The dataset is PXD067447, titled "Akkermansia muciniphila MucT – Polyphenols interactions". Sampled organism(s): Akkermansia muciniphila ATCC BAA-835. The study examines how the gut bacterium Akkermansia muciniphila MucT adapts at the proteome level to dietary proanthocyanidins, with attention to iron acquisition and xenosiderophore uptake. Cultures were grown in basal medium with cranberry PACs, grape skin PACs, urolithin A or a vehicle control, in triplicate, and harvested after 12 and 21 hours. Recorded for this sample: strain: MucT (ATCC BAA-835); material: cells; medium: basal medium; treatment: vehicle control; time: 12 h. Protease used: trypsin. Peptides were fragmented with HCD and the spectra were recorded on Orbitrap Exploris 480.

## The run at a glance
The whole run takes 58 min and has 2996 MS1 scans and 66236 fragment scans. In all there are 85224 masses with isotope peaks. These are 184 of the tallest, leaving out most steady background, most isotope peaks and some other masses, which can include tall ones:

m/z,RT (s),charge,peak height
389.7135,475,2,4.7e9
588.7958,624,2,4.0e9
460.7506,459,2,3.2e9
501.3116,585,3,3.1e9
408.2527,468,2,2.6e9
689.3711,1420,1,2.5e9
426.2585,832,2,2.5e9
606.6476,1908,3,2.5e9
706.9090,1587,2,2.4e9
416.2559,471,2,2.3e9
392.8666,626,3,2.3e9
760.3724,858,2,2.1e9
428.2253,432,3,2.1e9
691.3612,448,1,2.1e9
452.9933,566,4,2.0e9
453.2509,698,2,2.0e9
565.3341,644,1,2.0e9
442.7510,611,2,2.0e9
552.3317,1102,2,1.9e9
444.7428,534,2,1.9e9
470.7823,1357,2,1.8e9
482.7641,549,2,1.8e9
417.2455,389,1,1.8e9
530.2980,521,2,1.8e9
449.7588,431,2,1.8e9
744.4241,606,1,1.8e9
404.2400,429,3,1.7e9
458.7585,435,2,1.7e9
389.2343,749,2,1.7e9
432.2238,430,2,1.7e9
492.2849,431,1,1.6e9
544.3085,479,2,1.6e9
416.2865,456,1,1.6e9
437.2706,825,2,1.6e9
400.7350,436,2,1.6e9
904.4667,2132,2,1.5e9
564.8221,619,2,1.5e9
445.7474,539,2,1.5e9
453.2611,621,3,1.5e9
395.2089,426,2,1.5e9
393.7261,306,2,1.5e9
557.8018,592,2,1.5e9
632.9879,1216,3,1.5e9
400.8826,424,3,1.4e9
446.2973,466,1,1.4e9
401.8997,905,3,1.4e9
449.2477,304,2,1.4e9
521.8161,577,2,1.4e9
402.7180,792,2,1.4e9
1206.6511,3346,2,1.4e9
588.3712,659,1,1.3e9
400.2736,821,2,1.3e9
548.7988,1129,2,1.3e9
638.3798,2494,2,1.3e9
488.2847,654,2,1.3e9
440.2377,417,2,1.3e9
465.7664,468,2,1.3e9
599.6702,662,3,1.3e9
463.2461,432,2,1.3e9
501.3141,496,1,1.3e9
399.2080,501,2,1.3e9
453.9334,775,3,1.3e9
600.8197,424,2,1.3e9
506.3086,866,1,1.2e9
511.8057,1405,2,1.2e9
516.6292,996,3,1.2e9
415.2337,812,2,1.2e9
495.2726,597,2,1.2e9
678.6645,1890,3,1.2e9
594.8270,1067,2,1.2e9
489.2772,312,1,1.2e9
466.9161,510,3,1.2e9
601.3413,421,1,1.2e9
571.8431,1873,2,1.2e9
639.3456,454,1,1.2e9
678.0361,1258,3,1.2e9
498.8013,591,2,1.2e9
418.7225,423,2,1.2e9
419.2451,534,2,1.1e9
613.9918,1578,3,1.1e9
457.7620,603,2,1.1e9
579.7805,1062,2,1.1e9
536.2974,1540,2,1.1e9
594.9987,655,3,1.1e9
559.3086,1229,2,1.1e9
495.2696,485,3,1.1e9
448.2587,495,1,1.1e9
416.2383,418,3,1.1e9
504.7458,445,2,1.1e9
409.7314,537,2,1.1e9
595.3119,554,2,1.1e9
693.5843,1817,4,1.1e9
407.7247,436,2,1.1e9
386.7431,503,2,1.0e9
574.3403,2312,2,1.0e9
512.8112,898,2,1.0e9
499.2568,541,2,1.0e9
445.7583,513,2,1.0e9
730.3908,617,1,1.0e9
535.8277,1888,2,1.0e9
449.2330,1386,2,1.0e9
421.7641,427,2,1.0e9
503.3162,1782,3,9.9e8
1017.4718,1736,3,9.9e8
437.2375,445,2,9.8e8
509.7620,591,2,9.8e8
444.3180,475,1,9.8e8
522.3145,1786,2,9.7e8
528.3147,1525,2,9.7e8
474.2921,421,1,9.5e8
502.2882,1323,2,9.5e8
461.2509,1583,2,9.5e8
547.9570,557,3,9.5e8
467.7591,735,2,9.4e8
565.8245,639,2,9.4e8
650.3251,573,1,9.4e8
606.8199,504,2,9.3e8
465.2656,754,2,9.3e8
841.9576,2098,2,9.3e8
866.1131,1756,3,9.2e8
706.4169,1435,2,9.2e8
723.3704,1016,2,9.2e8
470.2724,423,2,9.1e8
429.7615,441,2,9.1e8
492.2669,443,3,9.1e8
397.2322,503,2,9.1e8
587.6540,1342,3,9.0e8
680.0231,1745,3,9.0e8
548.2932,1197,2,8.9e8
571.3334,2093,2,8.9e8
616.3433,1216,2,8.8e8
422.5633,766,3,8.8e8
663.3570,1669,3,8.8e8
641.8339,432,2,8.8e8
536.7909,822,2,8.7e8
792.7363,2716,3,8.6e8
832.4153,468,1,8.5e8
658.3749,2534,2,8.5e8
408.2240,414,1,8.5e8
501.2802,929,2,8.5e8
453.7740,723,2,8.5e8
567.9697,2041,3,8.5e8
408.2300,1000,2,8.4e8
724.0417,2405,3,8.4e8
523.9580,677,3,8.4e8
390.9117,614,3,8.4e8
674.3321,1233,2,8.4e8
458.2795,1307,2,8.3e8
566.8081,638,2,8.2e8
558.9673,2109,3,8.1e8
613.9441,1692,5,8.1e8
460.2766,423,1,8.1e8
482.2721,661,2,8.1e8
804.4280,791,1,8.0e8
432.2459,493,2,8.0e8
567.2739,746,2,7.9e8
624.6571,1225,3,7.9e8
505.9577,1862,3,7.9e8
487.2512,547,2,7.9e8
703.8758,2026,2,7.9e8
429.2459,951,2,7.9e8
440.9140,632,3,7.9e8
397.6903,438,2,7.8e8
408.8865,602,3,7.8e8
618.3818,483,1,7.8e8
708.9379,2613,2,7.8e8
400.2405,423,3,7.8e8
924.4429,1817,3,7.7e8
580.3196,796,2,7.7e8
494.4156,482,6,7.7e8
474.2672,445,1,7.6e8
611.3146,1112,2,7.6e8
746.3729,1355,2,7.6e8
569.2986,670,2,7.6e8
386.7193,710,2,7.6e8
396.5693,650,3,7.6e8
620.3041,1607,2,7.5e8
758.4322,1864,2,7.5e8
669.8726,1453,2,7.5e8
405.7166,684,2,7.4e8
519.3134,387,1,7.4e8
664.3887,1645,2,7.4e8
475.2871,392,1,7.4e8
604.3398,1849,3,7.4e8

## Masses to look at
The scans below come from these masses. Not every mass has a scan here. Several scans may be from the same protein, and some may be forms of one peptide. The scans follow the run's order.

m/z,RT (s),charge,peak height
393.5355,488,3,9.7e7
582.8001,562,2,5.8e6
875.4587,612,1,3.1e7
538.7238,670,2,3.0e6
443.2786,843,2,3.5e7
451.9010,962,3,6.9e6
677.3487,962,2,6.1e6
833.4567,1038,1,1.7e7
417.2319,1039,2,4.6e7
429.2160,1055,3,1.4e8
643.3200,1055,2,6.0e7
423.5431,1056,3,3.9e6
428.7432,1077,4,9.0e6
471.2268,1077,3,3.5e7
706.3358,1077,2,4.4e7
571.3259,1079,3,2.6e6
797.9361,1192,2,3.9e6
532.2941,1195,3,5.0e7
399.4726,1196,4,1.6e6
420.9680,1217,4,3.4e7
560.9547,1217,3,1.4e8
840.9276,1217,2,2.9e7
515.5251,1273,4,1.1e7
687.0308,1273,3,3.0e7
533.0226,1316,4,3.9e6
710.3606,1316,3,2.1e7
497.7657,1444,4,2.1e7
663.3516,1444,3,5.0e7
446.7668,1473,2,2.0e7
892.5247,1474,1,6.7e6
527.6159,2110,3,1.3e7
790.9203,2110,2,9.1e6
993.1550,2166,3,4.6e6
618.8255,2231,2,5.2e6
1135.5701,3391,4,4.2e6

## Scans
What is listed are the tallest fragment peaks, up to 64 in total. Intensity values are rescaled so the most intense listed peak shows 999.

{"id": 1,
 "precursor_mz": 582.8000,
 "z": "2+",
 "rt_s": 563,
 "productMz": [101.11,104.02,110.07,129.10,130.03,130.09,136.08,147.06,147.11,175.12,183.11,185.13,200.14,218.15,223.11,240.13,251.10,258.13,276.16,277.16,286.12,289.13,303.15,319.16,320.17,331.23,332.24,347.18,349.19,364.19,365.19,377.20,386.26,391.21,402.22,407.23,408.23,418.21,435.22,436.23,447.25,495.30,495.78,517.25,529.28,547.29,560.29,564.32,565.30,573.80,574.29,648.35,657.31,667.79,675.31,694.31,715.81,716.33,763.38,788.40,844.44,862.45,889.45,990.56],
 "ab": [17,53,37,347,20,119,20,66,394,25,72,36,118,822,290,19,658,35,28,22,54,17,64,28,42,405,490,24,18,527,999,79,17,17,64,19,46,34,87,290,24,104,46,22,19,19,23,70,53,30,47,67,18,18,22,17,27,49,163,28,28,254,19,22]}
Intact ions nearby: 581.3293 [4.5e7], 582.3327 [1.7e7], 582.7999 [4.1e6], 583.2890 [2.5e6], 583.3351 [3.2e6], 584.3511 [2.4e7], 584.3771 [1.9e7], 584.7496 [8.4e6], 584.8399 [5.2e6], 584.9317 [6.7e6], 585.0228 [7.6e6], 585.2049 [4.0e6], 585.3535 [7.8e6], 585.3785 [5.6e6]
Peptide call: C[+71.0371]KVDGTLTEK 0.90
Source protein: Type II secretion system protein E (Amuc_1586, B2ULL9)
Fragment matches: 101.11 imm K, 129.10 y_1-H2O, 130.09 y_1-NH3, 147.06 a_1, 147.11 y_1, 276.16 y_2, 286.12 b_2-NH3, 303.15 b_2, 377.20 y_3, 402.22 b_3, 436.23 b_8-H2O++, 495.78 y_9++, 517.25 b_4, 573.80 p-H2O++, 574.29 p-NH3++, 648.35 y_6, 657.31 b_6-H2O, 675.31 b_6, 763.38 y_7, 788.40 b_7, 844.44 y_8-H2O, 862.45 y_8, 889.45 b_8, 990.56 y_9

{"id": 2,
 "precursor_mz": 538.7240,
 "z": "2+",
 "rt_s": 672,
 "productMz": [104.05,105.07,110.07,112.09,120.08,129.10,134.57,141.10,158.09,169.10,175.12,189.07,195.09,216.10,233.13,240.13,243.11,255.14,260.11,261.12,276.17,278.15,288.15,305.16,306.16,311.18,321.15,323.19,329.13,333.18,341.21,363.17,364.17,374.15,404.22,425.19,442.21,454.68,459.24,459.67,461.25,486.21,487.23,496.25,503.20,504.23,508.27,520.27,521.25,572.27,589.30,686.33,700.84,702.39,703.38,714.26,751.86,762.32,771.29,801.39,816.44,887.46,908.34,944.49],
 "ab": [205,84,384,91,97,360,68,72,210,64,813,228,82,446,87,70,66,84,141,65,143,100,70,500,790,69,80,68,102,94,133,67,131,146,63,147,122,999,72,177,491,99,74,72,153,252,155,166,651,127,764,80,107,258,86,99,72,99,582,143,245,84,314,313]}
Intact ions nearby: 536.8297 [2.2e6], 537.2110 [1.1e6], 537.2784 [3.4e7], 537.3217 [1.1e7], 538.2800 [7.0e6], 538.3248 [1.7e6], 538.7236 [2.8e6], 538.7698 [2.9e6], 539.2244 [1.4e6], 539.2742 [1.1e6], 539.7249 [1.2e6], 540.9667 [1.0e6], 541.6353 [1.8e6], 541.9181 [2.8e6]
Peptide call: APHGC[+71.0371]DFCR 0.75; else anything else 0.25
Source protein: Type II secretion system protein E (Amuc_1586, B2ULL9), if the peptide is right
Fragment matches: 110.07 imm H, 112.09 imm R-NH3, 120.08 imm F, 141.10 a_2, 158.09 y_1-NH3, 169.10 b_2, 175.12 y_1, 260.11 b_5-H2O++, 288.15 b_3-H2O, 425.19 y_3, 454.68 y_7++, 503.20 y_8++, 714.26 y_5, 771.29 y_6, 908.34 y_7

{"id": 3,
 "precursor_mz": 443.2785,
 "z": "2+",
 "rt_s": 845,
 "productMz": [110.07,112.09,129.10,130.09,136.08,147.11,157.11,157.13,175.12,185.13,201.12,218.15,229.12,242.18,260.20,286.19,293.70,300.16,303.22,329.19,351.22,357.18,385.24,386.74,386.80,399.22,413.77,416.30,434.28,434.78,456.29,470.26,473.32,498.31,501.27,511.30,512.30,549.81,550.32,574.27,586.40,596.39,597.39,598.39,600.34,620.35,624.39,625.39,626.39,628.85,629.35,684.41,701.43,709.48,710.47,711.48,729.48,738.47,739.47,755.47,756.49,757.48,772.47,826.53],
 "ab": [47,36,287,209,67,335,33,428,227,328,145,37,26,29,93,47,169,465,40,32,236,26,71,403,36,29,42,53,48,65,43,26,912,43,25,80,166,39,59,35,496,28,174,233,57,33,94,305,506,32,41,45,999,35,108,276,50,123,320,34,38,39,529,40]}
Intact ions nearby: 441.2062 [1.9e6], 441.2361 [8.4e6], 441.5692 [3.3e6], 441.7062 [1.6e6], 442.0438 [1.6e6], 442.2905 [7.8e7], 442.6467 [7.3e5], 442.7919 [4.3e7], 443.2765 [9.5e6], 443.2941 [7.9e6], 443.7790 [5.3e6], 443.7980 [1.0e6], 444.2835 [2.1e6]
Peptide call: LADIGIKR 0.99
Source protein: Type II secretion system protein E (Amuc_1586, B2ULL9)
Fragment matches: 112.09 imm R-NH3, 157.11 y_1-H2O, 157.13 a_2, 175.12 y_1, 185.13 b_2, 201.12 internal-DI-CO, 229.12 internal-DI, 242.18 internal-IK, 286.19 y_2-NH3, 293.70 y_5++, 300.16 b_3, 351.22 y_6++, 357.18 internal-ADIG, 386.74 y_7++, 416.30 y_3, 456.29 y_4-NH3, 473.32 y_4, 586.40 y_5, 684.41 y_6-NH3, 701.43 y_6, 772.47 y_7

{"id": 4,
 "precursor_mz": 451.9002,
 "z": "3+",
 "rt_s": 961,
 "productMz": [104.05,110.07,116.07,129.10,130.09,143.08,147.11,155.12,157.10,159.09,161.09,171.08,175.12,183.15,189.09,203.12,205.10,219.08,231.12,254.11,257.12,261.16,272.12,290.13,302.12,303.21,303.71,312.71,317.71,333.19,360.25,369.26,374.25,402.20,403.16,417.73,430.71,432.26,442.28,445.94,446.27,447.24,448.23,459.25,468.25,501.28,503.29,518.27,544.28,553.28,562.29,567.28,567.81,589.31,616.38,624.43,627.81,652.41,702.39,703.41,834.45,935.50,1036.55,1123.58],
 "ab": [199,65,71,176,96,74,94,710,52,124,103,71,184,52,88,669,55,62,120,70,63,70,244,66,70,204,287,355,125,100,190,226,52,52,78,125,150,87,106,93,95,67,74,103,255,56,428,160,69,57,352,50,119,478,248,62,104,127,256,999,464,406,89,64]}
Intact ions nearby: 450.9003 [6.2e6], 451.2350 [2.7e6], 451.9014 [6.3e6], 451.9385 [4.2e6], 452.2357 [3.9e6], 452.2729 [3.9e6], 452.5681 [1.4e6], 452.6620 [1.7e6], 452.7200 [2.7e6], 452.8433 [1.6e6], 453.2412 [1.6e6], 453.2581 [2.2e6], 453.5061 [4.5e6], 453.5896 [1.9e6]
Peptide call: VMSTTMSIAEKR 0.99
Source protein: Type II secretion system protein E (Amuc_1586, B2ULL9)
Fragment matches: 104.05 imm M, 161.09 internal-ST-CO, 171.08 internal-ST-H2O, 175.12 y_1, 189.09 internal-ST, 203.12 a_2, 219.08 internal-MS, 231.12 b_2, 272.12 internal-STT-H2O, 290.13 internal-STT, 303.21 y_2, 417.73 y_7++, 432.26 y_3, 459.25 y_8-H2O++, 468.25 y_8++, 503.29 y_4, 553.28 y_10-H2O++, 562.29 y_10++, 616.38 y_5, 627.81 y_11++, 703.41 y_6, 834.45 y_7, 935.50 y_8, 1036.55 y_9, 1123.58 y_10

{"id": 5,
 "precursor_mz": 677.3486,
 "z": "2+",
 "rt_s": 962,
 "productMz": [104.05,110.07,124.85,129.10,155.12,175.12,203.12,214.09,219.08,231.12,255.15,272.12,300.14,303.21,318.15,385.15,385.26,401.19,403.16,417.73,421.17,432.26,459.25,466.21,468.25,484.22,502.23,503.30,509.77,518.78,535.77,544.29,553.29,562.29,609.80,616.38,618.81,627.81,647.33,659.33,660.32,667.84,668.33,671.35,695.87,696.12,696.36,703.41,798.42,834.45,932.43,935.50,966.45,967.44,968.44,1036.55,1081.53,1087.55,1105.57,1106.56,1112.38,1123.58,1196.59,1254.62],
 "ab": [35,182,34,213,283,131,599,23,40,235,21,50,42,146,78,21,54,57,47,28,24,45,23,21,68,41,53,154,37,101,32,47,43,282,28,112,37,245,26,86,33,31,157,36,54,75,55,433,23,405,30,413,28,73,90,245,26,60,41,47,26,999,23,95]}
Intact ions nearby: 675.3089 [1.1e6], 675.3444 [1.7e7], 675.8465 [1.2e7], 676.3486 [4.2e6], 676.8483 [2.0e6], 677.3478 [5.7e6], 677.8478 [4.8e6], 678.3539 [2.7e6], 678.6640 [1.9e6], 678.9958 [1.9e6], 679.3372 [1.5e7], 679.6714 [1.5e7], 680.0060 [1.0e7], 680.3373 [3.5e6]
The same neutral mass as scan 4, in a different charge state and at about the same time. The peaks in common include scan 4's y_7, y_7++, y_8, y_8++, y_9, y_10, y_10++ and y_11++.
Peptide call: VMSTTMSIAEKR 0.99
Source protein: Type II secretion system protein E (Amuc_1586, B2ULL9)
Fragment matches: 104.05 imm M, 175.12 y_1, 203.12 a_2, 219.08 internal-MS, 231.12 b_2, 300.14 b_3-H2O, 303.21 y_2, 318.15 b_3, 401.19 b_4-H2O, 417.73 y_7++, 421.17 internal-MSTT, 432.26 y_3, 459.25 y_8-H2O++, 468.25 y_8++, 502.23 b_5-H2O, 503.30 y_4, 509.77 y_9-H2O++, 518.78 y_9++, 553.29 y_10-H2O++, 562.29 y_10++, 616.38 y_5, 618.81 y_11-H2O++, 627.81 y_11++, 703.41 y_6, 834.45 y_7, 935.50 y_8, 1036.55 y_9, 1105.57 y_10-H2O, 1106.56 y_10-NH3, 1123.58 y_10, 1254.62 y_11

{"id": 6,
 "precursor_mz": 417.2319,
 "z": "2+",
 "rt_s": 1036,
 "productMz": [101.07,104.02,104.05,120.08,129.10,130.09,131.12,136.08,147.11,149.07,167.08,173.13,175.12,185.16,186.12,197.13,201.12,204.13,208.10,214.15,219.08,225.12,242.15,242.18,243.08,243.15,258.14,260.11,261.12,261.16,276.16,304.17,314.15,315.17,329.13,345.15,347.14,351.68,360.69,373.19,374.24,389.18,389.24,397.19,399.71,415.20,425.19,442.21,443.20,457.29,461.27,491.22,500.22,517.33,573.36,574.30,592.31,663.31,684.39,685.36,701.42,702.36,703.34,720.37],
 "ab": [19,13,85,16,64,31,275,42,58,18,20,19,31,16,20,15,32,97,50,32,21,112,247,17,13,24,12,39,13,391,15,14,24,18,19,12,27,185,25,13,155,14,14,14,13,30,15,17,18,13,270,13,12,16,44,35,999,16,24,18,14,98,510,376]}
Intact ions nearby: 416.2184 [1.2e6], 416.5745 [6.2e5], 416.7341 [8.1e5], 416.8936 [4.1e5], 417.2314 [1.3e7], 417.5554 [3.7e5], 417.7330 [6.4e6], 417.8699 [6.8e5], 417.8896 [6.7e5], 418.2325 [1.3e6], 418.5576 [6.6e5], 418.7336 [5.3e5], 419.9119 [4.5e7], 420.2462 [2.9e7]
Peptide call: IQMSIGGK 0.99
Source protein: Type II secretion system protein E (Amuc_1586, B2ULL9)
Fragment matches: 101.07 imm Q, 104.05 imm M, 129.10 y_1-H2O, 130.09 y_1-NH3, 147.11 y_1, 173.13 internal-SI-CO, 186.12 y_2-H2O, 201.12 internal-SI, 204.13 y_2, 214.15 a_2, 219.08 internal-MS, 225.12 b_2-NH3, 242.15 b_2, 258.14 internal-SIG, 260.11 internal-QM, 261.16 y_3, 315.17 internal-SIGG, 329.13 internal-QMS-H2O, 347.14 internal-QMS, 351.68 y_7-H2O++, 360.69 y_7++, 373.19 b_3, 374.24 y_4, 389.18 internal-MSIG, 442.21 b_4-H2O, 443.20 b_4-NH3, 461.27 y_5, 574.30 y_6-H2O, 592.31 y_6, 702.36 y_7-H2O, 703.34 y_7-NH3, 720.37 y_7

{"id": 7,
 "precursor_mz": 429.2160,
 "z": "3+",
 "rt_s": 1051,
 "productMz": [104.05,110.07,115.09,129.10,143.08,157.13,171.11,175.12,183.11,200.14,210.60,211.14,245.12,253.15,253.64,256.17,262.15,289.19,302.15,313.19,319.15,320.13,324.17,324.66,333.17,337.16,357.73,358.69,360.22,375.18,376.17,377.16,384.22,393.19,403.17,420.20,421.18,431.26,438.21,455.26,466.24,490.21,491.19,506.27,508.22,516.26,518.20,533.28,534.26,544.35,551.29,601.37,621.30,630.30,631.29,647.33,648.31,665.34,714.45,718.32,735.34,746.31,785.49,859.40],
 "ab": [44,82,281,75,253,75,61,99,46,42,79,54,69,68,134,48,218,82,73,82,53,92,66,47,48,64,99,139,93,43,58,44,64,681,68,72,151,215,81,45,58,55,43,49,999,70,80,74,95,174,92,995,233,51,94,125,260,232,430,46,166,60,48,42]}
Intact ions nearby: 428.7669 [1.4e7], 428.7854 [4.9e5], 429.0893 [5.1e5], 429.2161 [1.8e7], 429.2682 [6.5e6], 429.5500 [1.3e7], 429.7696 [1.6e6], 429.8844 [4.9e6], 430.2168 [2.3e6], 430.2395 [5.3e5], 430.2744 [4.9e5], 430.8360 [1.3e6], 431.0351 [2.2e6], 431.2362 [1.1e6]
Peptide call: QAHTLNIDMSR 0.99
Source protein: Type II secretion system protein E (Amuc_1586, B2ULL9)
Fragment matches: 104.05 imm M, 110.07 imm H, 175.12 y_1, 210.60 b_4-H2O++, 245.12 y_2-NH3, 262.15 y_2, 302.15 y_5-H2O++, 319.15 b_3-H2O, 320.13 b_3-NH3, 324.17 b_6-H2O++, 324.66 b_6-NH3++, 333.17 b_6++, 337.16 b_3, 375.18 y_3-H2O, 376.17 y_3-NH3, 393.19 y_3, 420.20 b_4-H2O, 421.18 b_4-NH3, 438.21 b_4, 466.24 y_8-H2O++, 490.21 y_4-H2O, 491.19 y_4-NH3, 508.22 y_4, 533.28 b_5-H2O, 534.26 b_5-NH3, 551.29 b_5, 621.30 y_5, 647.33 b_6-H2O, 648.31 b_6-NH3, 665.34 b_6, 718.32 y_6-NH3, 735.34 y_6
Likely co-fragmented peptide: AALGLAAAAK/2 at m/z 428.77, with 143.08 b_2, 256.17 b_3, 289.19 y_3, 313.19 b_4, 360.22 y_4, 431.26 y_5, 544.35 y_6, 601.37 y_7, 714.45 y_8, 785.49 y_9

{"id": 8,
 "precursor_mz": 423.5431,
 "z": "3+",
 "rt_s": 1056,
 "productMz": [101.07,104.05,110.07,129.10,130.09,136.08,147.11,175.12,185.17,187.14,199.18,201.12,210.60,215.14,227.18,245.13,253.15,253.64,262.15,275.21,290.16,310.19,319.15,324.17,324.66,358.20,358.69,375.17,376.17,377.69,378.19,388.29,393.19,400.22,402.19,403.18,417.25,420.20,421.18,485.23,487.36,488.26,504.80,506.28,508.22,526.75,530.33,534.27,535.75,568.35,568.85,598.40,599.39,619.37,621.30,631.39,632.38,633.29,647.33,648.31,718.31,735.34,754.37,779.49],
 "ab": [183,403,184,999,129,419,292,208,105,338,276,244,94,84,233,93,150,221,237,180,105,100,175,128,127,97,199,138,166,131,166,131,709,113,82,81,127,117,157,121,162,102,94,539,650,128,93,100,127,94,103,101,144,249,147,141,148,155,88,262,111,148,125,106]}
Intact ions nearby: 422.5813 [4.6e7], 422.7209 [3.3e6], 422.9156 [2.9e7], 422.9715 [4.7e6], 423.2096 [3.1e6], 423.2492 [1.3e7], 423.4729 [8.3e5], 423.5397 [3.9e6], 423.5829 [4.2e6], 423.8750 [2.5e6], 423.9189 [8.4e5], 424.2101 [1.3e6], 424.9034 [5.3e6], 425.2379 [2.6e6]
Relative to scan 7, this peptide measures about 17.02 Da lighter. The peaks in common include scan 7's y_1, y_2, y_3, y_4, y_5 and y_6. Shifted by that mass, divided by the ion's charge: scan 7's b_4 to 421.18, b_5 to 534.27, b_6 to 648.31, b_6++ to 324.66.
Peptide call: [-17.0265]-QAHTLNIDMSR 0.90
Source protein: Type II secretion system protein E (Amuc_1586, B2ULL9)
Fragment matches: 101.07 imm Q, 104.05 imm M, 110.07 imm H, 175.12 y_1, 245.13 y_2-NH3, 262.15 y_2, 324.66 b_6++, 393.19 y_3, 403.18 b_4-H2O, 421.18 b_4, 508.22 y_4, 534.27 b_5, 621.30 y_5, 648.31 b_6, 718.31 y_6-NH3, 735.34 y_6

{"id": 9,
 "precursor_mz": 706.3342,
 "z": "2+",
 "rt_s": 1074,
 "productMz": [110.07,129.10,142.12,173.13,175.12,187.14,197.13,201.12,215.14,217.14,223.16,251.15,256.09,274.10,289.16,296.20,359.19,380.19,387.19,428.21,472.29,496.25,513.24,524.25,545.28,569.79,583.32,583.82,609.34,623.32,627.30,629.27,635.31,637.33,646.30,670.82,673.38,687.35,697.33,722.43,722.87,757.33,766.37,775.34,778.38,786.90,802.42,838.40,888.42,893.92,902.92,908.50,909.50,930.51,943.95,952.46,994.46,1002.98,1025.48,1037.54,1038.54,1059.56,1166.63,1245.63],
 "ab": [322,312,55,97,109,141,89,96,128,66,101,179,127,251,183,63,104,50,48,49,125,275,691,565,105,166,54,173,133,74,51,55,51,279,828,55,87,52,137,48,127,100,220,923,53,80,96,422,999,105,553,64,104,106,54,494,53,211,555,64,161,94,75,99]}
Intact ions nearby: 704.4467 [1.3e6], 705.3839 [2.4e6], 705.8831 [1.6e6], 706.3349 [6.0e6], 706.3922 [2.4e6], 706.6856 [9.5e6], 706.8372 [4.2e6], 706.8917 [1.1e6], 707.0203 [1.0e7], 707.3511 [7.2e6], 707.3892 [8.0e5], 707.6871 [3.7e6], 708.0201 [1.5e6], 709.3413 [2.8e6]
Peptide call: ASDIHIEPMENR 0.99
Source protein: Type II secretion system protein E (Amuc_1586, B2ULL9)
Fragment matches: 110.07 imm H, 175.12 y_1, 223.16 internal-IH-CO, 251.15 internal-IH, 256.09 b_3-H2O, 274.10 b_3, 289.16 y_2, 359.19 a_4, 380.19 internal-HIE, 387.19 b_4, 496.25 a_5, 513.24 y_8++, 524.25 b_5, 569.79 y_9++, 627.30 y_10++, 629.27 y_5-NH3, 637.33 b_6, 646.30 y_5, 670.82 y_11++, 697.33 p-H2O++, 757.33 y_6-H2O, 766.37 b_7, 775.34 y_6, 888.42 y_7, 994.46 b_9, 1025.48 y_8
Likely co-fragmented peptide: LTVECQAQWEKEKGQNAR/3 at m/z 706.69, with 215.14 b_2, 545.28 y_5, 673.38 y_6, 802.42 y_7, 930.51 y_8, 1059.56 y_9, 1245.63 y_10

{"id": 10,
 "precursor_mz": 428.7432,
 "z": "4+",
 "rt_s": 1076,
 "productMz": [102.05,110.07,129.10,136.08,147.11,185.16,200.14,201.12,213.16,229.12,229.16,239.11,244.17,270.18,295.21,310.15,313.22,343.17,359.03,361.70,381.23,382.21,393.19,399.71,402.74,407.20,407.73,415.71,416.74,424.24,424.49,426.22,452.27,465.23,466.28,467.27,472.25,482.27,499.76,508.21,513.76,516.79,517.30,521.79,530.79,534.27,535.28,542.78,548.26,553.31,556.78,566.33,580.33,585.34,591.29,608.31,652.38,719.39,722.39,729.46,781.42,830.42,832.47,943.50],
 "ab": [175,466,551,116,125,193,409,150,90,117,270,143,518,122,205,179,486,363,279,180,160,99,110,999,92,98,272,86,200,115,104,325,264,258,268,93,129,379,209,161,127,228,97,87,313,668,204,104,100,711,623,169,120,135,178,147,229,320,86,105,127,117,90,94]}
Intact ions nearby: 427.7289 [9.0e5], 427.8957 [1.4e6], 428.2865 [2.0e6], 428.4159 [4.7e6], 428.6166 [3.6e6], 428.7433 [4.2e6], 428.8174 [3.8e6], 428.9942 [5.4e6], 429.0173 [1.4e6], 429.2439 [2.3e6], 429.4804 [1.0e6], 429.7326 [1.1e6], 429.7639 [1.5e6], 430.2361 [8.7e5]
Peptide call: YRVDGKLVEVATHPK 0.99
Source protein: Type II secretion system protein E (Amuc_1586, B2ULL9)
Fragment matches: 102.05 imm E, 110.07 imm H, 129.10 y_1-H2O, 136.08 imm Y, 147.11 y_1, 244.17 y_2, 310.15 internal-ATH, 381.23 y_3, 382.21 y_7-H2O++, 407.20 internal-ATHP, 407.73 b_7-H2O++, 416.74 b_7++, 424.24 p-H2O++++, 424.49 p-NH3++++, 466.28 b_8++, 482.27 y_4, 521.79 b_9-H2O++, 530.79 b_9++, 534.27 b_4, 553.31 y_5, 580.33 b_10++, 591.29 b_5, 652.38 y_6, 719.39 b_6, 781.42 y_7, 832.47 b_7

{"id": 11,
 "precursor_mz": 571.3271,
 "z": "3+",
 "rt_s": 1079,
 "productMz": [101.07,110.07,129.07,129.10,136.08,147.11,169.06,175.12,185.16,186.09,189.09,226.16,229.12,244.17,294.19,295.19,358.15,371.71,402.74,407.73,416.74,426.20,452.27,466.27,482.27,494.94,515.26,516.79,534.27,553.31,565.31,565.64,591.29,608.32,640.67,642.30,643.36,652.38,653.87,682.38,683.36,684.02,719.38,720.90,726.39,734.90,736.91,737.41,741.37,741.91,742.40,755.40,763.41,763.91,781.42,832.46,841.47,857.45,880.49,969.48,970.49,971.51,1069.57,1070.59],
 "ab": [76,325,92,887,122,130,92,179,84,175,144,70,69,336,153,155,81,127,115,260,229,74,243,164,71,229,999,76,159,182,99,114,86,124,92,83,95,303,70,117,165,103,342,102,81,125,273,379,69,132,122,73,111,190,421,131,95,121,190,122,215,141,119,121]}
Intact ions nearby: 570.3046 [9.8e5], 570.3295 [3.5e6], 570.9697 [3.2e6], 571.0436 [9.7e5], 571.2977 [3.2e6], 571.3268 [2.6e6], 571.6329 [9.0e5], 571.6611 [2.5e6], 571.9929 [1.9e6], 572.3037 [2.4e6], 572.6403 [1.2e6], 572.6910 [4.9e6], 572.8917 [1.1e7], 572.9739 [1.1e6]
The same neutral mass as scan 10, in a different charge state and at about the same time. Recurring here: that scan's b_7++, b_8++, y_1, y_2, y_4, y_5, y_6 and y_7.
Peptide call: YRVDGKLVEVATHPK 0.90
Source protein: Type II secretion system protein E (Amuc_1586, B2ULL9)
Fragment matches: 110.07 imm H, 129.10 y_1-H2O, 136.08 imm Y, 147.11 y_1, 226.16 y_2-H2O, 244.17 y_2, 407.73 b_7-H2O++, 416.74 b_7++, 466.27 b_8++, 482.27 y_4, 534.27 b_4, 553.31 y_5, 565.31 p-H2O+++, 565.64 p-NH3+++, 591.29 b_5, 652.38 y_6, 719.38 b_6, 726.39 b_13-NH3++, 734.90 b_13++, 763.41 y_7-H2O, 781.42 y_7, 832.46 b_7, 880.49 y_8
Likely co-fragmented peptide: GQYGHVVIDVKPNER/3 at m/z 570.97, with 175.12 y_1, 186.09 b_2, 515.26 y_4, 642.30 b_6, 741.37 b_7, 857.45 y_7, 969.48 b_9

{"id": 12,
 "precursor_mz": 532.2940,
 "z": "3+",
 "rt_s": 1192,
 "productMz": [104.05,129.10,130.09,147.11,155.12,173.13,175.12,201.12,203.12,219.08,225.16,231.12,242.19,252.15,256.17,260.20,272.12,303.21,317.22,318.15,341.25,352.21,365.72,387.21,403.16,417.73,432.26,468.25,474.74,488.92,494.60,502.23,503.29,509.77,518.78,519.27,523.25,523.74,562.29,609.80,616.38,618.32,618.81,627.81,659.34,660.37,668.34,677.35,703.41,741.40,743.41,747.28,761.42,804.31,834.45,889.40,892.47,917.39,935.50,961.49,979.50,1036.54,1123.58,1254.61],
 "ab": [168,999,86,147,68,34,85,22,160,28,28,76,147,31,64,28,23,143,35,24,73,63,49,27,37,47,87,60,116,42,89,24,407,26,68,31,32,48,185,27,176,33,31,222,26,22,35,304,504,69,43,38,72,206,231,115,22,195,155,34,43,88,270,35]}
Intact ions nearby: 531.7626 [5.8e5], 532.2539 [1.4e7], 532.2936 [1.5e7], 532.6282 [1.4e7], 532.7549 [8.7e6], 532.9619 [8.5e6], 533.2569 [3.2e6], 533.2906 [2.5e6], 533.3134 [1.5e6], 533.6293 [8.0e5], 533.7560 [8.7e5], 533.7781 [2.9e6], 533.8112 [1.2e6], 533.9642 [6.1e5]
Relative to scan 5, this peptide measures about 241.18 Da heavier. The peaks in common include that scan's y_8, y_8++, y_9, y_9++, y_10, y_10++, y_11 and y_11++.
Peptide call: LKVMSTTMSIAEKR 0.99
Source protein: Type II secretion system protein E (Amuc_1586, B2ULL9)
Fragment matches: 104.05 imm M, 173.13 internal-SI-CO, 175.12 y_1, 201.12 internal-SI, 203.12 internal-VM-CO, 219.08 internal-MS, 225.16 b_2-NH3, 231.12 internal-VM, 242.19 b_2, 252.15 y_4++, 303.21 y_2, 318.15 internal-VMS, 341.25 b_3, 352.21 y_6++, 417.73 y_7++, 432.26 y_3, 468.25 y_8++, 494.60 y_13+++, 503.29 y_4, 509.77 y_9-H2O++, 518.78 y_9++, 562.29 y_10++, 616.38 y_5, 618.81 y_11-H2O++, 627.81 y_11++, 660.37 b_6, 668.34 y_12-H2O++, 677.35 y_12++, 703.41 y_6, 741.40 y_13++, 743.41 b_7-H2O, 761.42 b_7, 834.45 y_7, 892.47 b_8, 935.50 y_8, 961.49 b_9-H2O, 979.50 b_9, 1036.54 y_9, 1123.58 y_10, 1254.61 y_11

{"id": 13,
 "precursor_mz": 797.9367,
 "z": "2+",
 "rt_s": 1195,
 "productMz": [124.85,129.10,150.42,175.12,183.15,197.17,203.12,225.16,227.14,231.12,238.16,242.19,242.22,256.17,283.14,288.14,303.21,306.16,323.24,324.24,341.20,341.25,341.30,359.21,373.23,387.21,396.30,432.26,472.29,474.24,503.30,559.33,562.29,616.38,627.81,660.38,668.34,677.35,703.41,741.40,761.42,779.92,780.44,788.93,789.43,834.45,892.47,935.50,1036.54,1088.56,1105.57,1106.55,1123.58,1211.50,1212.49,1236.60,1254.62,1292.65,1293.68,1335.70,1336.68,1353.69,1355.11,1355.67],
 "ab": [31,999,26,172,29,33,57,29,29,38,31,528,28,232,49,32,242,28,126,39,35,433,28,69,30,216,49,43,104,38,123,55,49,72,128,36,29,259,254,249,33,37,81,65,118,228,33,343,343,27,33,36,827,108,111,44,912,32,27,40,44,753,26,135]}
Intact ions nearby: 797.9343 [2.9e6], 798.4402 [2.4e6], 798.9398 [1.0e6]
Same neutral mass as scan 12, in a different charge state and at about the same time. Recurring here: scan 12's y_8, y_9, y_10, y_10++, y_11, y_11++, y_12++ and y_13++.
Peptide call: LKVMSTTMSIAEKR 0.99
Source protein: Type II secretion system protein E (Amuc_1586, B2ULL9)
Fragment matches: 175.12 y_1, 203.12 internal-VM-CO, 225.16 b_2-NH3, 231.12 internal-VM, 242.19 b_2, 303.21 y_2, 323.24 b_3-H2O, 341.25 b_3, 359.21 internal-KVM, 432.26 y_3, 472.29 b_4, 503.30 y_4, 559.33 b_5, 562.29 y_10++, 616.38 y_5, 627.81 y_11++, 660.38 b_6, 668.34 y_12-H2O++, 677.35 y_12++, 703.41 y_6, 741.40 y_13++, 761.42 b_7, 788.93 p-H2O++, 789.43 p-NH3++, 834.45 y_7, 892.47 b_8, 935.50 y_8, 1036.54 y_9, 1105.57 y_10-H2O, 1106.55 y_10-NH3, 1123.58 y_10, 1236.60 y_11-H2O, 1254.62 y_11, 1292.65 b_12, 1353.69 y_12

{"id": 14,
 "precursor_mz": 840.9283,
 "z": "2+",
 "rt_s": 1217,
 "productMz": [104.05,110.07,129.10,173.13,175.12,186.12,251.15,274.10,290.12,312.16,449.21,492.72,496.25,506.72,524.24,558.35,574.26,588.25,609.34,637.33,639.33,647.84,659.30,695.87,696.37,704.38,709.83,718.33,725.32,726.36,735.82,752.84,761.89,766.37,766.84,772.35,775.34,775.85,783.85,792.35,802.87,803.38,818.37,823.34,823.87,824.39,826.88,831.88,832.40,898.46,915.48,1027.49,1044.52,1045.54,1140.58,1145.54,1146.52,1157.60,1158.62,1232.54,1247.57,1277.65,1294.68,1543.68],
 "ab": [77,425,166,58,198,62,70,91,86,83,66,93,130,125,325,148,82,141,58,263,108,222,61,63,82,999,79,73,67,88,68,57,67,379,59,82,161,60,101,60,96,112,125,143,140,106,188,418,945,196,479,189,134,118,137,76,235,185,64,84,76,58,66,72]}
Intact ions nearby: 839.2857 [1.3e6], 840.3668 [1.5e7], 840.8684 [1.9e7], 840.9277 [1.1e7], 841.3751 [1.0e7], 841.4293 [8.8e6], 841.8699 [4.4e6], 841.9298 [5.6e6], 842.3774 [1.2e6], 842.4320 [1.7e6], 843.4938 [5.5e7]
Relative to scan 9, the neutral mass is about 269.19 Da heavier. Recurring here: that scan's b_3, b_5, b_6, b_7 and y_1. Moved by the same mass: that scan's y_2 to 558.35 (y_4 here), y_5 to 915.48 (y_7 here), y_6 to 1044.52 (y_8 here), y_7 to 1157.60 (y_9 here), y_8 to 1294.68 (y_10 here).
Peptide call: ASDIHIEPMENRLR 0.99
Source protein: Type II secretion system protein E (Amuc_1586, B2ULL9)
Fragment matches: 104.05 imm M, 110.07 imm H, 175.12 y_1, 251.15 internal-IH, 274.10 b_3, 496.25 a_5, 524.24 b_5, 558.35 y_4, 637.33 b_6, 639.33 y_10-NH3++, 647.84 y_10++, 695.87 y_11-NH3++, 704.38 y_11++, 761.89 y_12++, 766.37 b_7, 898.46 y_7-NH3, 915.48 y_7, 1027.49 y_8-NH3, 1044.52 y_8, 1140.58 y_9-NH3, 1157.60 y_9, 1277.65 y_10-NH3, 1294.68 y_10

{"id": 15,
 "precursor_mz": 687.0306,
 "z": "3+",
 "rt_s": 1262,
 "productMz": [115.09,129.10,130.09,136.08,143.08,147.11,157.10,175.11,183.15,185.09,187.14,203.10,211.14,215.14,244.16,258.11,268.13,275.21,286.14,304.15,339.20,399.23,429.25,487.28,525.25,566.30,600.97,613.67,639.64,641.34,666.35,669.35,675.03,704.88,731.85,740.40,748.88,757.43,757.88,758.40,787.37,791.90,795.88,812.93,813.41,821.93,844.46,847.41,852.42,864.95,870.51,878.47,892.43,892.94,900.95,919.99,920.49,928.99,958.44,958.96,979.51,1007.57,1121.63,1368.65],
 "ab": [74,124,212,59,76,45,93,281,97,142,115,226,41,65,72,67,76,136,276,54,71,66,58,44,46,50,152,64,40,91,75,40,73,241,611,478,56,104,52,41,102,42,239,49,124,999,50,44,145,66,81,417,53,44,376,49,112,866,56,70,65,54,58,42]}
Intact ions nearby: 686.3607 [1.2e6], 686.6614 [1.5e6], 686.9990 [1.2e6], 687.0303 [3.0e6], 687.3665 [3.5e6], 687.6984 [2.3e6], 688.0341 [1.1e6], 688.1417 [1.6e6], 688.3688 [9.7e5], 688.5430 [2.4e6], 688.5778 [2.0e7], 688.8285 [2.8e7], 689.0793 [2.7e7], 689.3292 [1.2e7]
Peptide call: TTTLYAC[+71.0371]LNHINRPDKK 0.75; else anything else 0.25
Source protein: Type II secretion system protein E (Amuc_1586, B2ULL9), if the peptide is right
Fragment matches: 129.10 y_1-H2O, 130.09 y_1-NH3, 136.08 imm Y, 147.11 y_1, 175.11 a_2, 185.09 b_2-H2O, 187.14 internal-TL-CO, 203.10 b_2, 215.14 internal-TL, 275.21 y_2, 286.14 b_3-H2O, 304.15 b_3, 399.23 b_4-H2O, 487.28 y_4, 704.88 y_11++, 740.40 y_12++, 757.43 y_6, 812.93 y_13-H2O++, 813.41 y_13-NH3++, 821.93 y_13++, 870.51 y_7, 878.47 y_14++, 892.94 b_15++, 919.99 y_15-H2O++, 920.49 y_15-NH3++, 928.99 y_15++, 979.51 y_16++, 1007.57 y_8, 1121.63 y_9

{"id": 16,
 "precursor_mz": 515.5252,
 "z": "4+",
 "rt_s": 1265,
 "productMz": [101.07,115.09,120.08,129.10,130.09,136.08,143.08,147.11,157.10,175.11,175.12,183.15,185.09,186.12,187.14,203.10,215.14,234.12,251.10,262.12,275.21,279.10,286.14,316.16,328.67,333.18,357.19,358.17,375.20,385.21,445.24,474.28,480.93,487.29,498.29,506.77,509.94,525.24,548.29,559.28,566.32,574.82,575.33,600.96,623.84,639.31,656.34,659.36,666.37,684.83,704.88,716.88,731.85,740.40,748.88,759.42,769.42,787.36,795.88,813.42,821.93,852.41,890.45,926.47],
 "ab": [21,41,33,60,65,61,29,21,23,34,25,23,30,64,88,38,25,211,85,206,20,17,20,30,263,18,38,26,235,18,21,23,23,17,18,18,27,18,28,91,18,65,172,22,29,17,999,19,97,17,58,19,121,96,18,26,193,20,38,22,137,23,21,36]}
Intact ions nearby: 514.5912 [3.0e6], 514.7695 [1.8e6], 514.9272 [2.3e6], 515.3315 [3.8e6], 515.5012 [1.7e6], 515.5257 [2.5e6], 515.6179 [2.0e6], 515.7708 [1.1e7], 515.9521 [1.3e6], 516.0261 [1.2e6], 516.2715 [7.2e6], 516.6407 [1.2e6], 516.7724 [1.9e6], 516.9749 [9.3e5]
Peptide call: TTTLYAC[+71.0371]LNHINRPDKK 0.35; else anything else 0.65
Source protein: Type II secretion system protein E (Amuc_1586, B2ULL9), if the peptide is right
Fragment matches: 129.10 y_1-H2O, 130.09 y_1-NH3, 136.08 imm Y, 147.11 y_1, 175.11 a_2, 185.09 b_2-H2O, 203.10 b_2, 275.21 y_2, 286.14 b_3-H2O, 487.29 y_4, 548.29 y_13+++, 704.88 y_11++, 740.40 y_12++, 813.42 y_13-NH3++, 821.93 y_13++

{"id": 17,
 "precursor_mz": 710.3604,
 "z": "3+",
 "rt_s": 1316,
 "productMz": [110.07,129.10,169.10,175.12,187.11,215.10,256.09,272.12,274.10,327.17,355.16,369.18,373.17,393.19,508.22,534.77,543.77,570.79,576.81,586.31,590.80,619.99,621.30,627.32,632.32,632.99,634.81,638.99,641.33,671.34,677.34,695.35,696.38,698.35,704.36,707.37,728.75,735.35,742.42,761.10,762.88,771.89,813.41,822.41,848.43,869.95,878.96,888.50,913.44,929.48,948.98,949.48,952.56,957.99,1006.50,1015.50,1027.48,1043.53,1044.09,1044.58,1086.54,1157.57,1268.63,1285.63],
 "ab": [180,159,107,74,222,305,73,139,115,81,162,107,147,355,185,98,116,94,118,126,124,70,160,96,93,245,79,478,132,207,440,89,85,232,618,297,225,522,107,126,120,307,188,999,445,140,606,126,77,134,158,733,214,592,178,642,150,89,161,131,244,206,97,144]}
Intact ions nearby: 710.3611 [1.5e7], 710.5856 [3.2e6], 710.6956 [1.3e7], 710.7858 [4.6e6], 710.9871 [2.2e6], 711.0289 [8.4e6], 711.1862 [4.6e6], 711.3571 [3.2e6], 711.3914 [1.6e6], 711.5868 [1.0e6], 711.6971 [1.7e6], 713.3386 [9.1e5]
Against scan 7, the neutral mass is about 843.43 Da heavier. The peaks in common include scan 7's y_1, y_3, y_4, y_5 and y_6.
Peptide call: VDGTLTEKQAHTLNIDMSR 0.99
Source protein: Type II secretion system protein E (Amuc_1586, B2ULL9)
Fragment matches: 110.07 imm H, 175.12 y_1, 187.11 a_2, 215.10 b_2, 256.09 internal-DGT-H2O, 272.12 b_3, 274.10 internal-DGT, 355.16 b_4-H2O, 373.17 b_4, 393.19 y_3, 508.22 y_4, 534.77 y_9-H2O++, 543.77 y_9++, 590.80 b_11++, 619.99 y_16+++, 621.30 y_5, 632.32 b_12-H2O++, 634.81 y_11-NH3++, 638.99 y_17+++, 641.33 b_12++, 677.34 y_18+++, 704.36 p-H2O+++, 707.37 y_12++, 735.35 y_6, 762.88 y_13-H2O++, 771.89 y_13++, 813.41 y_14-H2O++, 822.41 y_14++, 848.43 y_7, 869.95 y_15-H2O++, 878.96 y_15++, 929.48 y_16++, 948.98 y_17-H2O++, 949.48 y_8, 957.99 y_17++, 1006.50 y_18-H2O++, 1015.50 y_18++, 1043.53 b_10, 1086.54 y_9, 1157.57 y_10, 1285.63 y_11

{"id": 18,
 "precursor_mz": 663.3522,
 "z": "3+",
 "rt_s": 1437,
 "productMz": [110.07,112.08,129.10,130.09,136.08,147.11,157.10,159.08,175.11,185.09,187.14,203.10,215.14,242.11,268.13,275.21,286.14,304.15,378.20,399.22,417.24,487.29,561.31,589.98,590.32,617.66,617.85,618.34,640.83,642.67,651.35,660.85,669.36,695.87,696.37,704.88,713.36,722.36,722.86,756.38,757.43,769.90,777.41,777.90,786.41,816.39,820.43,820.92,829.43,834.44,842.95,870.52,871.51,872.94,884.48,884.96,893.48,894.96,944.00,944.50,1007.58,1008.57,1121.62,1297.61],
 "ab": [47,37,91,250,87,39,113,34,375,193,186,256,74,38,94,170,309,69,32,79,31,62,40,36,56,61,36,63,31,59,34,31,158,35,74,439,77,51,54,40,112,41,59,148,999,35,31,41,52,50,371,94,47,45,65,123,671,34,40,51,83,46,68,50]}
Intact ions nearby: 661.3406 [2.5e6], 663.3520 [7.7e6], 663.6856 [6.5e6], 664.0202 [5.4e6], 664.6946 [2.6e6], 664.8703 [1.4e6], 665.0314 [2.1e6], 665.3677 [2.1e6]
Peptide call: TTTLYACLNHINRPDKK 0.99
Source protein: Type II secretion system protein E (Amuc_1586, B2ULL9)
Fragment matches: 110.07 imm H, 129.10 y_1-H2O, 130.09 y_1-NH3, 136.08 imm Y, 147.11 y_1, 175.11 a_2, 185.09 b_2-H2O, 187.14 internal-TL-CO, 203.10 b_2, 215.14 internal-TL, 275.21 y_2, 286.14 b_3-H2O, 304.15 b_3, 378.20 internal-TLY, 399.22 b_4-H2O, 417.24 b_4, 487.29 y_4, 561.31 y_9++, 617.85 y_10++, 660.85 y_11-NH3++, 669.36 y_11++, 695.87 y_12-H2O++, 696.37 y_12-NH3++, 704.88 y_12++, 757.43 y_6, 777.41 y_13-H2O++, 777.90 y_13-NH3++, 786.41 y_13++, 834.44 y_14-NH3++, 842.95 y_14++, 870.52 y_7, 884.48 y_15-H2O++, 884.96 y_15-NH3++, 893.48 y_15++, 944.00 y_16++, 944.50 y_16++ isotope, 1007.58 y_8, 1121.62 y_9

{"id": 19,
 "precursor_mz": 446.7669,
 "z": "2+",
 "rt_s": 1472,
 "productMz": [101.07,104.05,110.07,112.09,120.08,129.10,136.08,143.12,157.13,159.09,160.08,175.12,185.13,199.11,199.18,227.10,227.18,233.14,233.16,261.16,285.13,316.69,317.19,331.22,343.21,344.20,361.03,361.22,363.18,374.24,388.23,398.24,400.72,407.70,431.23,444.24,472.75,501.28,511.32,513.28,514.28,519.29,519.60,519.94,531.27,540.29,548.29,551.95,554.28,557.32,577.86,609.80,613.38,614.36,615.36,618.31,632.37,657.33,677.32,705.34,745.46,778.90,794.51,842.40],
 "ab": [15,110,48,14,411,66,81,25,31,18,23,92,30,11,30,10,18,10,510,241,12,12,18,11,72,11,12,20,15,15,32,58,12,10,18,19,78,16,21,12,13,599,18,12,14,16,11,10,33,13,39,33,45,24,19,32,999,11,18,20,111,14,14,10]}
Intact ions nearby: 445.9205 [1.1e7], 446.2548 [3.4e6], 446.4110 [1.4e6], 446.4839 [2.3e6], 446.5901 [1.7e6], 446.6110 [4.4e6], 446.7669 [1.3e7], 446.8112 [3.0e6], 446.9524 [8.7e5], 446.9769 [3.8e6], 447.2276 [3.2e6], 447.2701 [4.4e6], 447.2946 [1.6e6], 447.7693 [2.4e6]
Peptide call: FLIASSVR 0.95
Source protein: Type II secretion system protein E (Amuc_1586, B2ULL9)
Fragment matches: 112.09 imm R-NH3, 120.08 imm F, 157.13 internal-IA-CO, 175.12 y_1, 185.13 internal-IA, 199.18 internal-LI-CO, 227.18 internal-LI, 233.16 a_2, 261.16 b_2, 316.69 y_6++, 343.21 y_3-H2O, 361.22 y_3, 374.24 b_3, 431.23 y_4-NH3, 519.29 y_5, 614.36 y_6-H2O, 632.37 y_6, 745.46 y_7

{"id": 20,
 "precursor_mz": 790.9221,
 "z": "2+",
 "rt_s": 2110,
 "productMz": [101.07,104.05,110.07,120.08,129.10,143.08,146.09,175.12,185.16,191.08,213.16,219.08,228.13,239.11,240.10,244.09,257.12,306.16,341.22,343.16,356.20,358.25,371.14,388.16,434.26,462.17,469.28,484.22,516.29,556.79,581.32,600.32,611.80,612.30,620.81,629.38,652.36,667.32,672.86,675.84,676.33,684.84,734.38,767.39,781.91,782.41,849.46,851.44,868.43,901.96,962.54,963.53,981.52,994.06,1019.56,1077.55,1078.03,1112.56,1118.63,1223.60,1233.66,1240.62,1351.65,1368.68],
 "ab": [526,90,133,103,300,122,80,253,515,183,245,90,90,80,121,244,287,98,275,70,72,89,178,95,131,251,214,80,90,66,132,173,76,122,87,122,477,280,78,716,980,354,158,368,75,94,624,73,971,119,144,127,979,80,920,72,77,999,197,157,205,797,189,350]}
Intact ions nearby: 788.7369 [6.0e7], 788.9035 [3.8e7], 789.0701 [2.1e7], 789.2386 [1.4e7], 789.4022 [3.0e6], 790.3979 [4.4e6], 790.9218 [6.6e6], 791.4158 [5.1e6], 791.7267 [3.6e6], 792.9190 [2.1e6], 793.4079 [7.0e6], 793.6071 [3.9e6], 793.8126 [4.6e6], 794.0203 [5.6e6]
Peptide call: LVQQMLTDAFKMR 0.99
Source protein: Type II secretion system protein E (Amuc_1586, B2ULL9)
Fragment matches: 101.07 imm Q, 104.05 imm M, 120.08 imm F, 175.12 y_1, 185.16 a_2, 213.16 b_2, 228.13 internal-VQ, 257.12 internal-QQ, 306.16 y_2, 341.22 b_3, 388.16 internal-QQM, 434.26 y_3, 469.28 b_4, 556.79 y_9++, 581.32 y_4, 600.32 b_5, 611.80 y_10-H2O++, 612.30 y_10-NH3++, 620.81 y_10++, 652.36 y_5, 675.84 y_11-H2O++, 676.33 y_11-NH3++, 684.84 y_11++, 734.38 y_12++, 767.39 y_6, 781.91 p-H2O++, 782.41 p-NH3++, 868.43 y_7, 981.52 y_8, 1112.56 y_9, 1223.60 y_10-NH3, 1240.62 y_10, 1351.65 y_11-NH3, 1368.68 y_11

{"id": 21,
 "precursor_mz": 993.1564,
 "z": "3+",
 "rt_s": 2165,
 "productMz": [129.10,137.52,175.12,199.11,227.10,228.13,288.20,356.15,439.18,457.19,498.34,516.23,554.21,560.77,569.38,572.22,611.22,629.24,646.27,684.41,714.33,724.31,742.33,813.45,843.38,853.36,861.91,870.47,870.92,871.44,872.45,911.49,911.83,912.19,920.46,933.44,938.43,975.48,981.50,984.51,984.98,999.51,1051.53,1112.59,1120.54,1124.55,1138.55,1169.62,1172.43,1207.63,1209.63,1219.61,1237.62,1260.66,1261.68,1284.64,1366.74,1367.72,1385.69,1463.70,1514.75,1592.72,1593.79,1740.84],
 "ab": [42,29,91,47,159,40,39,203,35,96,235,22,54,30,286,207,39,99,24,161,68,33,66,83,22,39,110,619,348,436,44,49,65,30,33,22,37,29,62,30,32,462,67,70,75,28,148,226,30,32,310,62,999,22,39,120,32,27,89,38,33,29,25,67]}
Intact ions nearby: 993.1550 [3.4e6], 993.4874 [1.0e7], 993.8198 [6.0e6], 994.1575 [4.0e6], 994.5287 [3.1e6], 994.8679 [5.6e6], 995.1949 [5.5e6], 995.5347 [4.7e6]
Peptide call: LNEFYRDLSVPEETDGLEGEDAPIIR 0.99
Source protein: Type II secretion system protein E (Amuc_1586, B2ULL9)
Fragment matches: 175.12 y_1, 199.11 internal-PE-CO, 227.10 internal-PE, 228.13 b_2, 288.20 y_2, 356.15 internal-PEE, 457.19 internal-PEET, 498.34 y_4, 560.77 b_9-H2O++, 569.38 y_5, 572.22 internal-PEETD, 629.24 internal-PEETDG, 684.41 y_6, 813.45 y_7, 861.91 y_16-H2O++, 870.47 y_8, 870.92 y_16++, 920.46 y_17++, 933.44 b_16++, 938.43 b_7, 981.50 y_9-H2O, 999.51 y_9, 1051.53 b_8, 1112.59 y_10, 1120.54 b_9-H2O, 1138.55 b_9, 1169.62 y_11, 1209.63 a_10, 1219.61 b_10-H2O, 1237.62 b_10, 1284.64 y_12, 1385.69 y_13, 1463.70 b_12, 1514.75 y_14, 1740.84 y_16

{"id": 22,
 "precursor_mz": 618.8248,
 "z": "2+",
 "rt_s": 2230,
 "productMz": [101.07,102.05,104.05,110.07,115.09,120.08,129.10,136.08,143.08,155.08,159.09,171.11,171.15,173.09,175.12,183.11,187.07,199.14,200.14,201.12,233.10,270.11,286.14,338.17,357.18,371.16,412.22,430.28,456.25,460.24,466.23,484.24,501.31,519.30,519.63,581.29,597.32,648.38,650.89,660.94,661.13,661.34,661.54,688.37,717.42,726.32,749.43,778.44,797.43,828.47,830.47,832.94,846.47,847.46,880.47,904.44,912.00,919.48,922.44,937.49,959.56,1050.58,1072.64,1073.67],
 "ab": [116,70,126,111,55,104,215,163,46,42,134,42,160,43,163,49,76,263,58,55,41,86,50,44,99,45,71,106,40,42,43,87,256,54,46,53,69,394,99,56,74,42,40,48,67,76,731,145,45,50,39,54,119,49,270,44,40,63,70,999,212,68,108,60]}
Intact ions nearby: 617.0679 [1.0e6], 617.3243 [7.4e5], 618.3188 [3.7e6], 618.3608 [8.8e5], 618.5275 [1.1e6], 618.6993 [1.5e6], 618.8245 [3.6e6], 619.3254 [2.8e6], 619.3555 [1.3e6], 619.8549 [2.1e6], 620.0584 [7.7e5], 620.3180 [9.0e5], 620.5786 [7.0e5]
Peptide call: ADIGMTFAAALR 0.99
Source protein: Type II secretion system protein E (Amuc_1586, B2ULL9)
Fragment matches: 104.05 imm M, 115.09 internal-AA-CO, 120.08 imm F, 143.08 internal-AA, 171.11 internal-IG, 175.12 y_1, 187.07 b_2, 233.10 internal-MT, 286.14 internal-DIG, 357.18 b_4, 430.28 y_4, 460.24 y_9-H2O++, 501.31 y_5, 648.38 y_6, 749.43 y_7, 880.47 y_8, 919.48 y_9-H2O, 937.49 y_9, 1050.58 y_10

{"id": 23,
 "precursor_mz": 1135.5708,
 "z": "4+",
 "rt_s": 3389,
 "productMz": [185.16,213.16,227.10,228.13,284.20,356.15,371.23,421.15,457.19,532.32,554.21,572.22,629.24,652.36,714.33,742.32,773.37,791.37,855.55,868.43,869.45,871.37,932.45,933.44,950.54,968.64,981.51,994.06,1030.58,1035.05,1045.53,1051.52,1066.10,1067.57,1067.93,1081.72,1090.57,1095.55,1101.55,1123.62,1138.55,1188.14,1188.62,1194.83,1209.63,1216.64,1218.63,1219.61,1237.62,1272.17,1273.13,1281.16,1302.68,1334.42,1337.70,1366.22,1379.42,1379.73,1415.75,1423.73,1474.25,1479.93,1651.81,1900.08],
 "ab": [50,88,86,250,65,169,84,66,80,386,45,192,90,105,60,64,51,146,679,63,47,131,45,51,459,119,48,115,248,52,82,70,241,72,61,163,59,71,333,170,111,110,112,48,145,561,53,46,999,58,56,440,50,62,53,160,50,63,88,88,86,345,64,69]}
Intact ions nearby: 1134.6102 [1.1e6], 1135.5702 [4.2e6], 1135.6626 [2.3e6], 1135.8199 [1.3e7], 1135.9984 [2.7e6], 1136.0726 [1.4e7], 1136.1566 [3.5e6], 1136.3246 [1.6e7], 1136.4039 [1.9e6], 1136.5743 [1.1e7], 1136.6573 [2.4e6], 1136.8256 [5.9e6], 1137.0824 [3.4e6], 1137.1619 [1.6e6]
Against scan 21, the neutral mass is about 1561.81 Da heavier. Recurring here: scan 21's b_2, b_8, b_9, b_10 and b_16++. Shifted by that mass, divided by the ion's charge: scan 21's y_16++ to 1651.81 (y_29++ here).
Peptide call: LNEFYRDLSVPEETDGLEGEDAPIIRLVQQMLTDAFKMR 0.90
Source protein: Type II secretion system protein E (Amuc_1586, B2ULL9)
Fragment matches: 227.10 internal-PE, 228.13 b_2, 356.15 internal-PEE, 457.19 internal-PEET, 572.22 internal-PEETD, 652.36 y_5, 868.43 y_7, 933.44 b_16++, 981.51 y_8, 1030.58 y_17++, 1051.52 b_8, 1066.10 y_18++, 1101.55 y_29+++, 1123.62 y_19++, 1138.55 b_9, 1188.14 y_20++, 1209.63 a_10, 1216.64 y_21++, 1219.61 b_10-H2O, 1237.62 b_10, 1272.17 y_22-H2O++, 1281.16 y_22++, 1337.70 y_23++, 1366.22 y_24++, 1423.73 y_25++, 1474.25 y_26++, 1651.81 y_29++
Likely co-fragmented peptide: IVASPGCYPTSILLPLIPLFR/2 at m/z 1135.65, with 213.16 b_2, 284.20 b_3, 371.23 b_4, 532.32 y_4, 791.37 b_8, 855.55 y_7, 968.64 y_8, 1081.72 y_9, 1302.68 b_13, 1415.75 b_14, 1479.93 y_13, 1900.08 y_17

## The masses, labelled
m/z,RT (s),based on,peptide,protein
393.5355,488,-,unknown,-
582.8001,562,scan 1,C[+71.0371]KVDGTLTEK,Type II secretion system protein E (B2ULL9)
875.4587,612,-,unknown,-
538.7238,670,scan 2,APHGC[+71.0371]DFCR (uncertain),"Type II secretion system protein E (B2ULL9), if the peptide is right"
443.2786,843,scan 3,LADIGIKR,Type II secretion system protein E (B2ULL9)
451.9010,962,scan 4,VMSTTMSIAEKR,Type II secretion system protein E (B2ULL9)
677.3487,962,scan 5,VMSTTMSIAEKR,Type II secretion system protein E (B2ULL9)
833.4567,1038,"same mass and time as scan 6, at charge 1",IQMSIGGK,Type II secretion system protein E (B2ULL9)
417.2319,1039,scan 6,IQMSIGGK,Type II secretion system protein E (B2ULL9)
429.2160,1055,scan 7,QAHTLNIDMSR,Type II secretion system protein E (B2ULL9)
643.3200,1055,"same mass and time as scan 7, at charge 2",QAHTLNIDMSR,Type II secretion system protein E (B2ULL9)
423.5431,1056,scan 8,[-17.0265]-QAHTLNIDMSR,Type II secretion system protein E (B2ULL9)
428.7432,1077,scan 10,YRVDGKLVEVATHPK,Type II secretion system protein E (B2ULL9)
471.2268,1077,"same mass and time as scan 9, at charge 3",ASDIHIEPMENR,Type II secretion system protein E (B2ULL9)
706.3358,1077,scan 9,ASDIHIEPMENR,Type II secretion system protein E (B2ULL9)
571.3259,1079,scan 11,YRVDGKLVEVATHPK,Type II secretion system protein E (B2ULL9)
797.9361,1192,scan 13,LKVMSTTMSIAEKR,Type II secretion system protein E (B2ULL9)
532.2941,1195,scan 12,LKVMSTTMSIAEKR,Type II secretion system protein E (B2ULL9)
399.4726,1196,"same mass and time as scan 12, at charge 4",LKVMSTTMSIAEKR,Type II secretion system protein E (B2ULL9)
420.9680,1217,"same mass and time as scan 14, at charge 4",ASDIHIEPMENRLR,Type II secretion system protein E (B2ULL9)
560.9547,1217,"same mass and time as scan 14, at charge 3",ASDIHIEPMENRLR,Type II secretion system protein E (B2ULL9)
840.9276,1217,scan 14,ASDIHIEPMENRLR,Type II secretion system protein E (B2ULL9)
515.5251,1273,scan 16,TTTLYAC[+71.0371]LNHINRPDKK (only a guess),"Type II secretion system protein E (B2ULL9), if the peptide is right"
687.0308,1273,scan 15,TTTLYAC[+71.0371]LNHINRPDKK (uncertain),"Type II secretion system protein E (B2ULL9), if the peptide is right"
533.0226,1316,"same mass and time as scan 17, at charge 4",VDGTLTEKQAHTLNIDMSR,Type II secretion system protein E (B2ULL9)
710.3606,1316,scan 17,VDGTLTEKQAHTLNIDMSR,Type II secretion system protein E (B2ULL9)
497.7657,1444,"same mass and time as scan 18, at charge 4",TTTLYACLNHINRPDKK,Type II secretion system protein E (B2ULL9)
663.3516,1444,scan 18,TTTLYACLNHINRPDKK,Type II secretion system protein E (B2ULL9)
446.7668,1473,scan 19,FLIASSVR,Type II secretion system protein E (B2ULL9)
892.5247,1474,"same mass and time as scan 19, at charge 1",FLIASSVR,Type II secretion system protein E (B2ULL9)
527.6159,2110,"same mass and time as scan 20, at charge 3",LVQQMLTDAFKMR,Type II secretion system protein E (B2ULL9)
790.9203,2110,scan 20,LVQQMLTDAFKMR,Type II secretion system protein E (B2ULL9)
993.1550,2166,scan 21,LNEFYRDLSVPEETDGLEGEDAPIIR,Type II secretion system protein E (B2ULL9)
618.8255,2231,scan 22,ADIGMTFAAALR,Type II secretion system protein E (B2ULL9)
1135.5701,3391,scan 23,LNEFYRDLSVPEETDGLEGEDAPIIRLVQQMLTDAFKMR,Type II secretion system protein E (B2ULL9)

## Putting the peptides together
- Scans 1, 3, 4, 5, 6, 7, 8, 9, 10, 11, 12, 13, 14, 17, 18, 19, 20, 21, 22 and 23: 16 peptides of Type II secretion system protein E (Amuc_1586, B2ULL9). These scans cover residues 137-189, 192-206, 216-229, 236-243, 309-325, 347-358, 408-423 and 438-458 of its 546 residues. Scans 2, 15 and 16 may belong here too.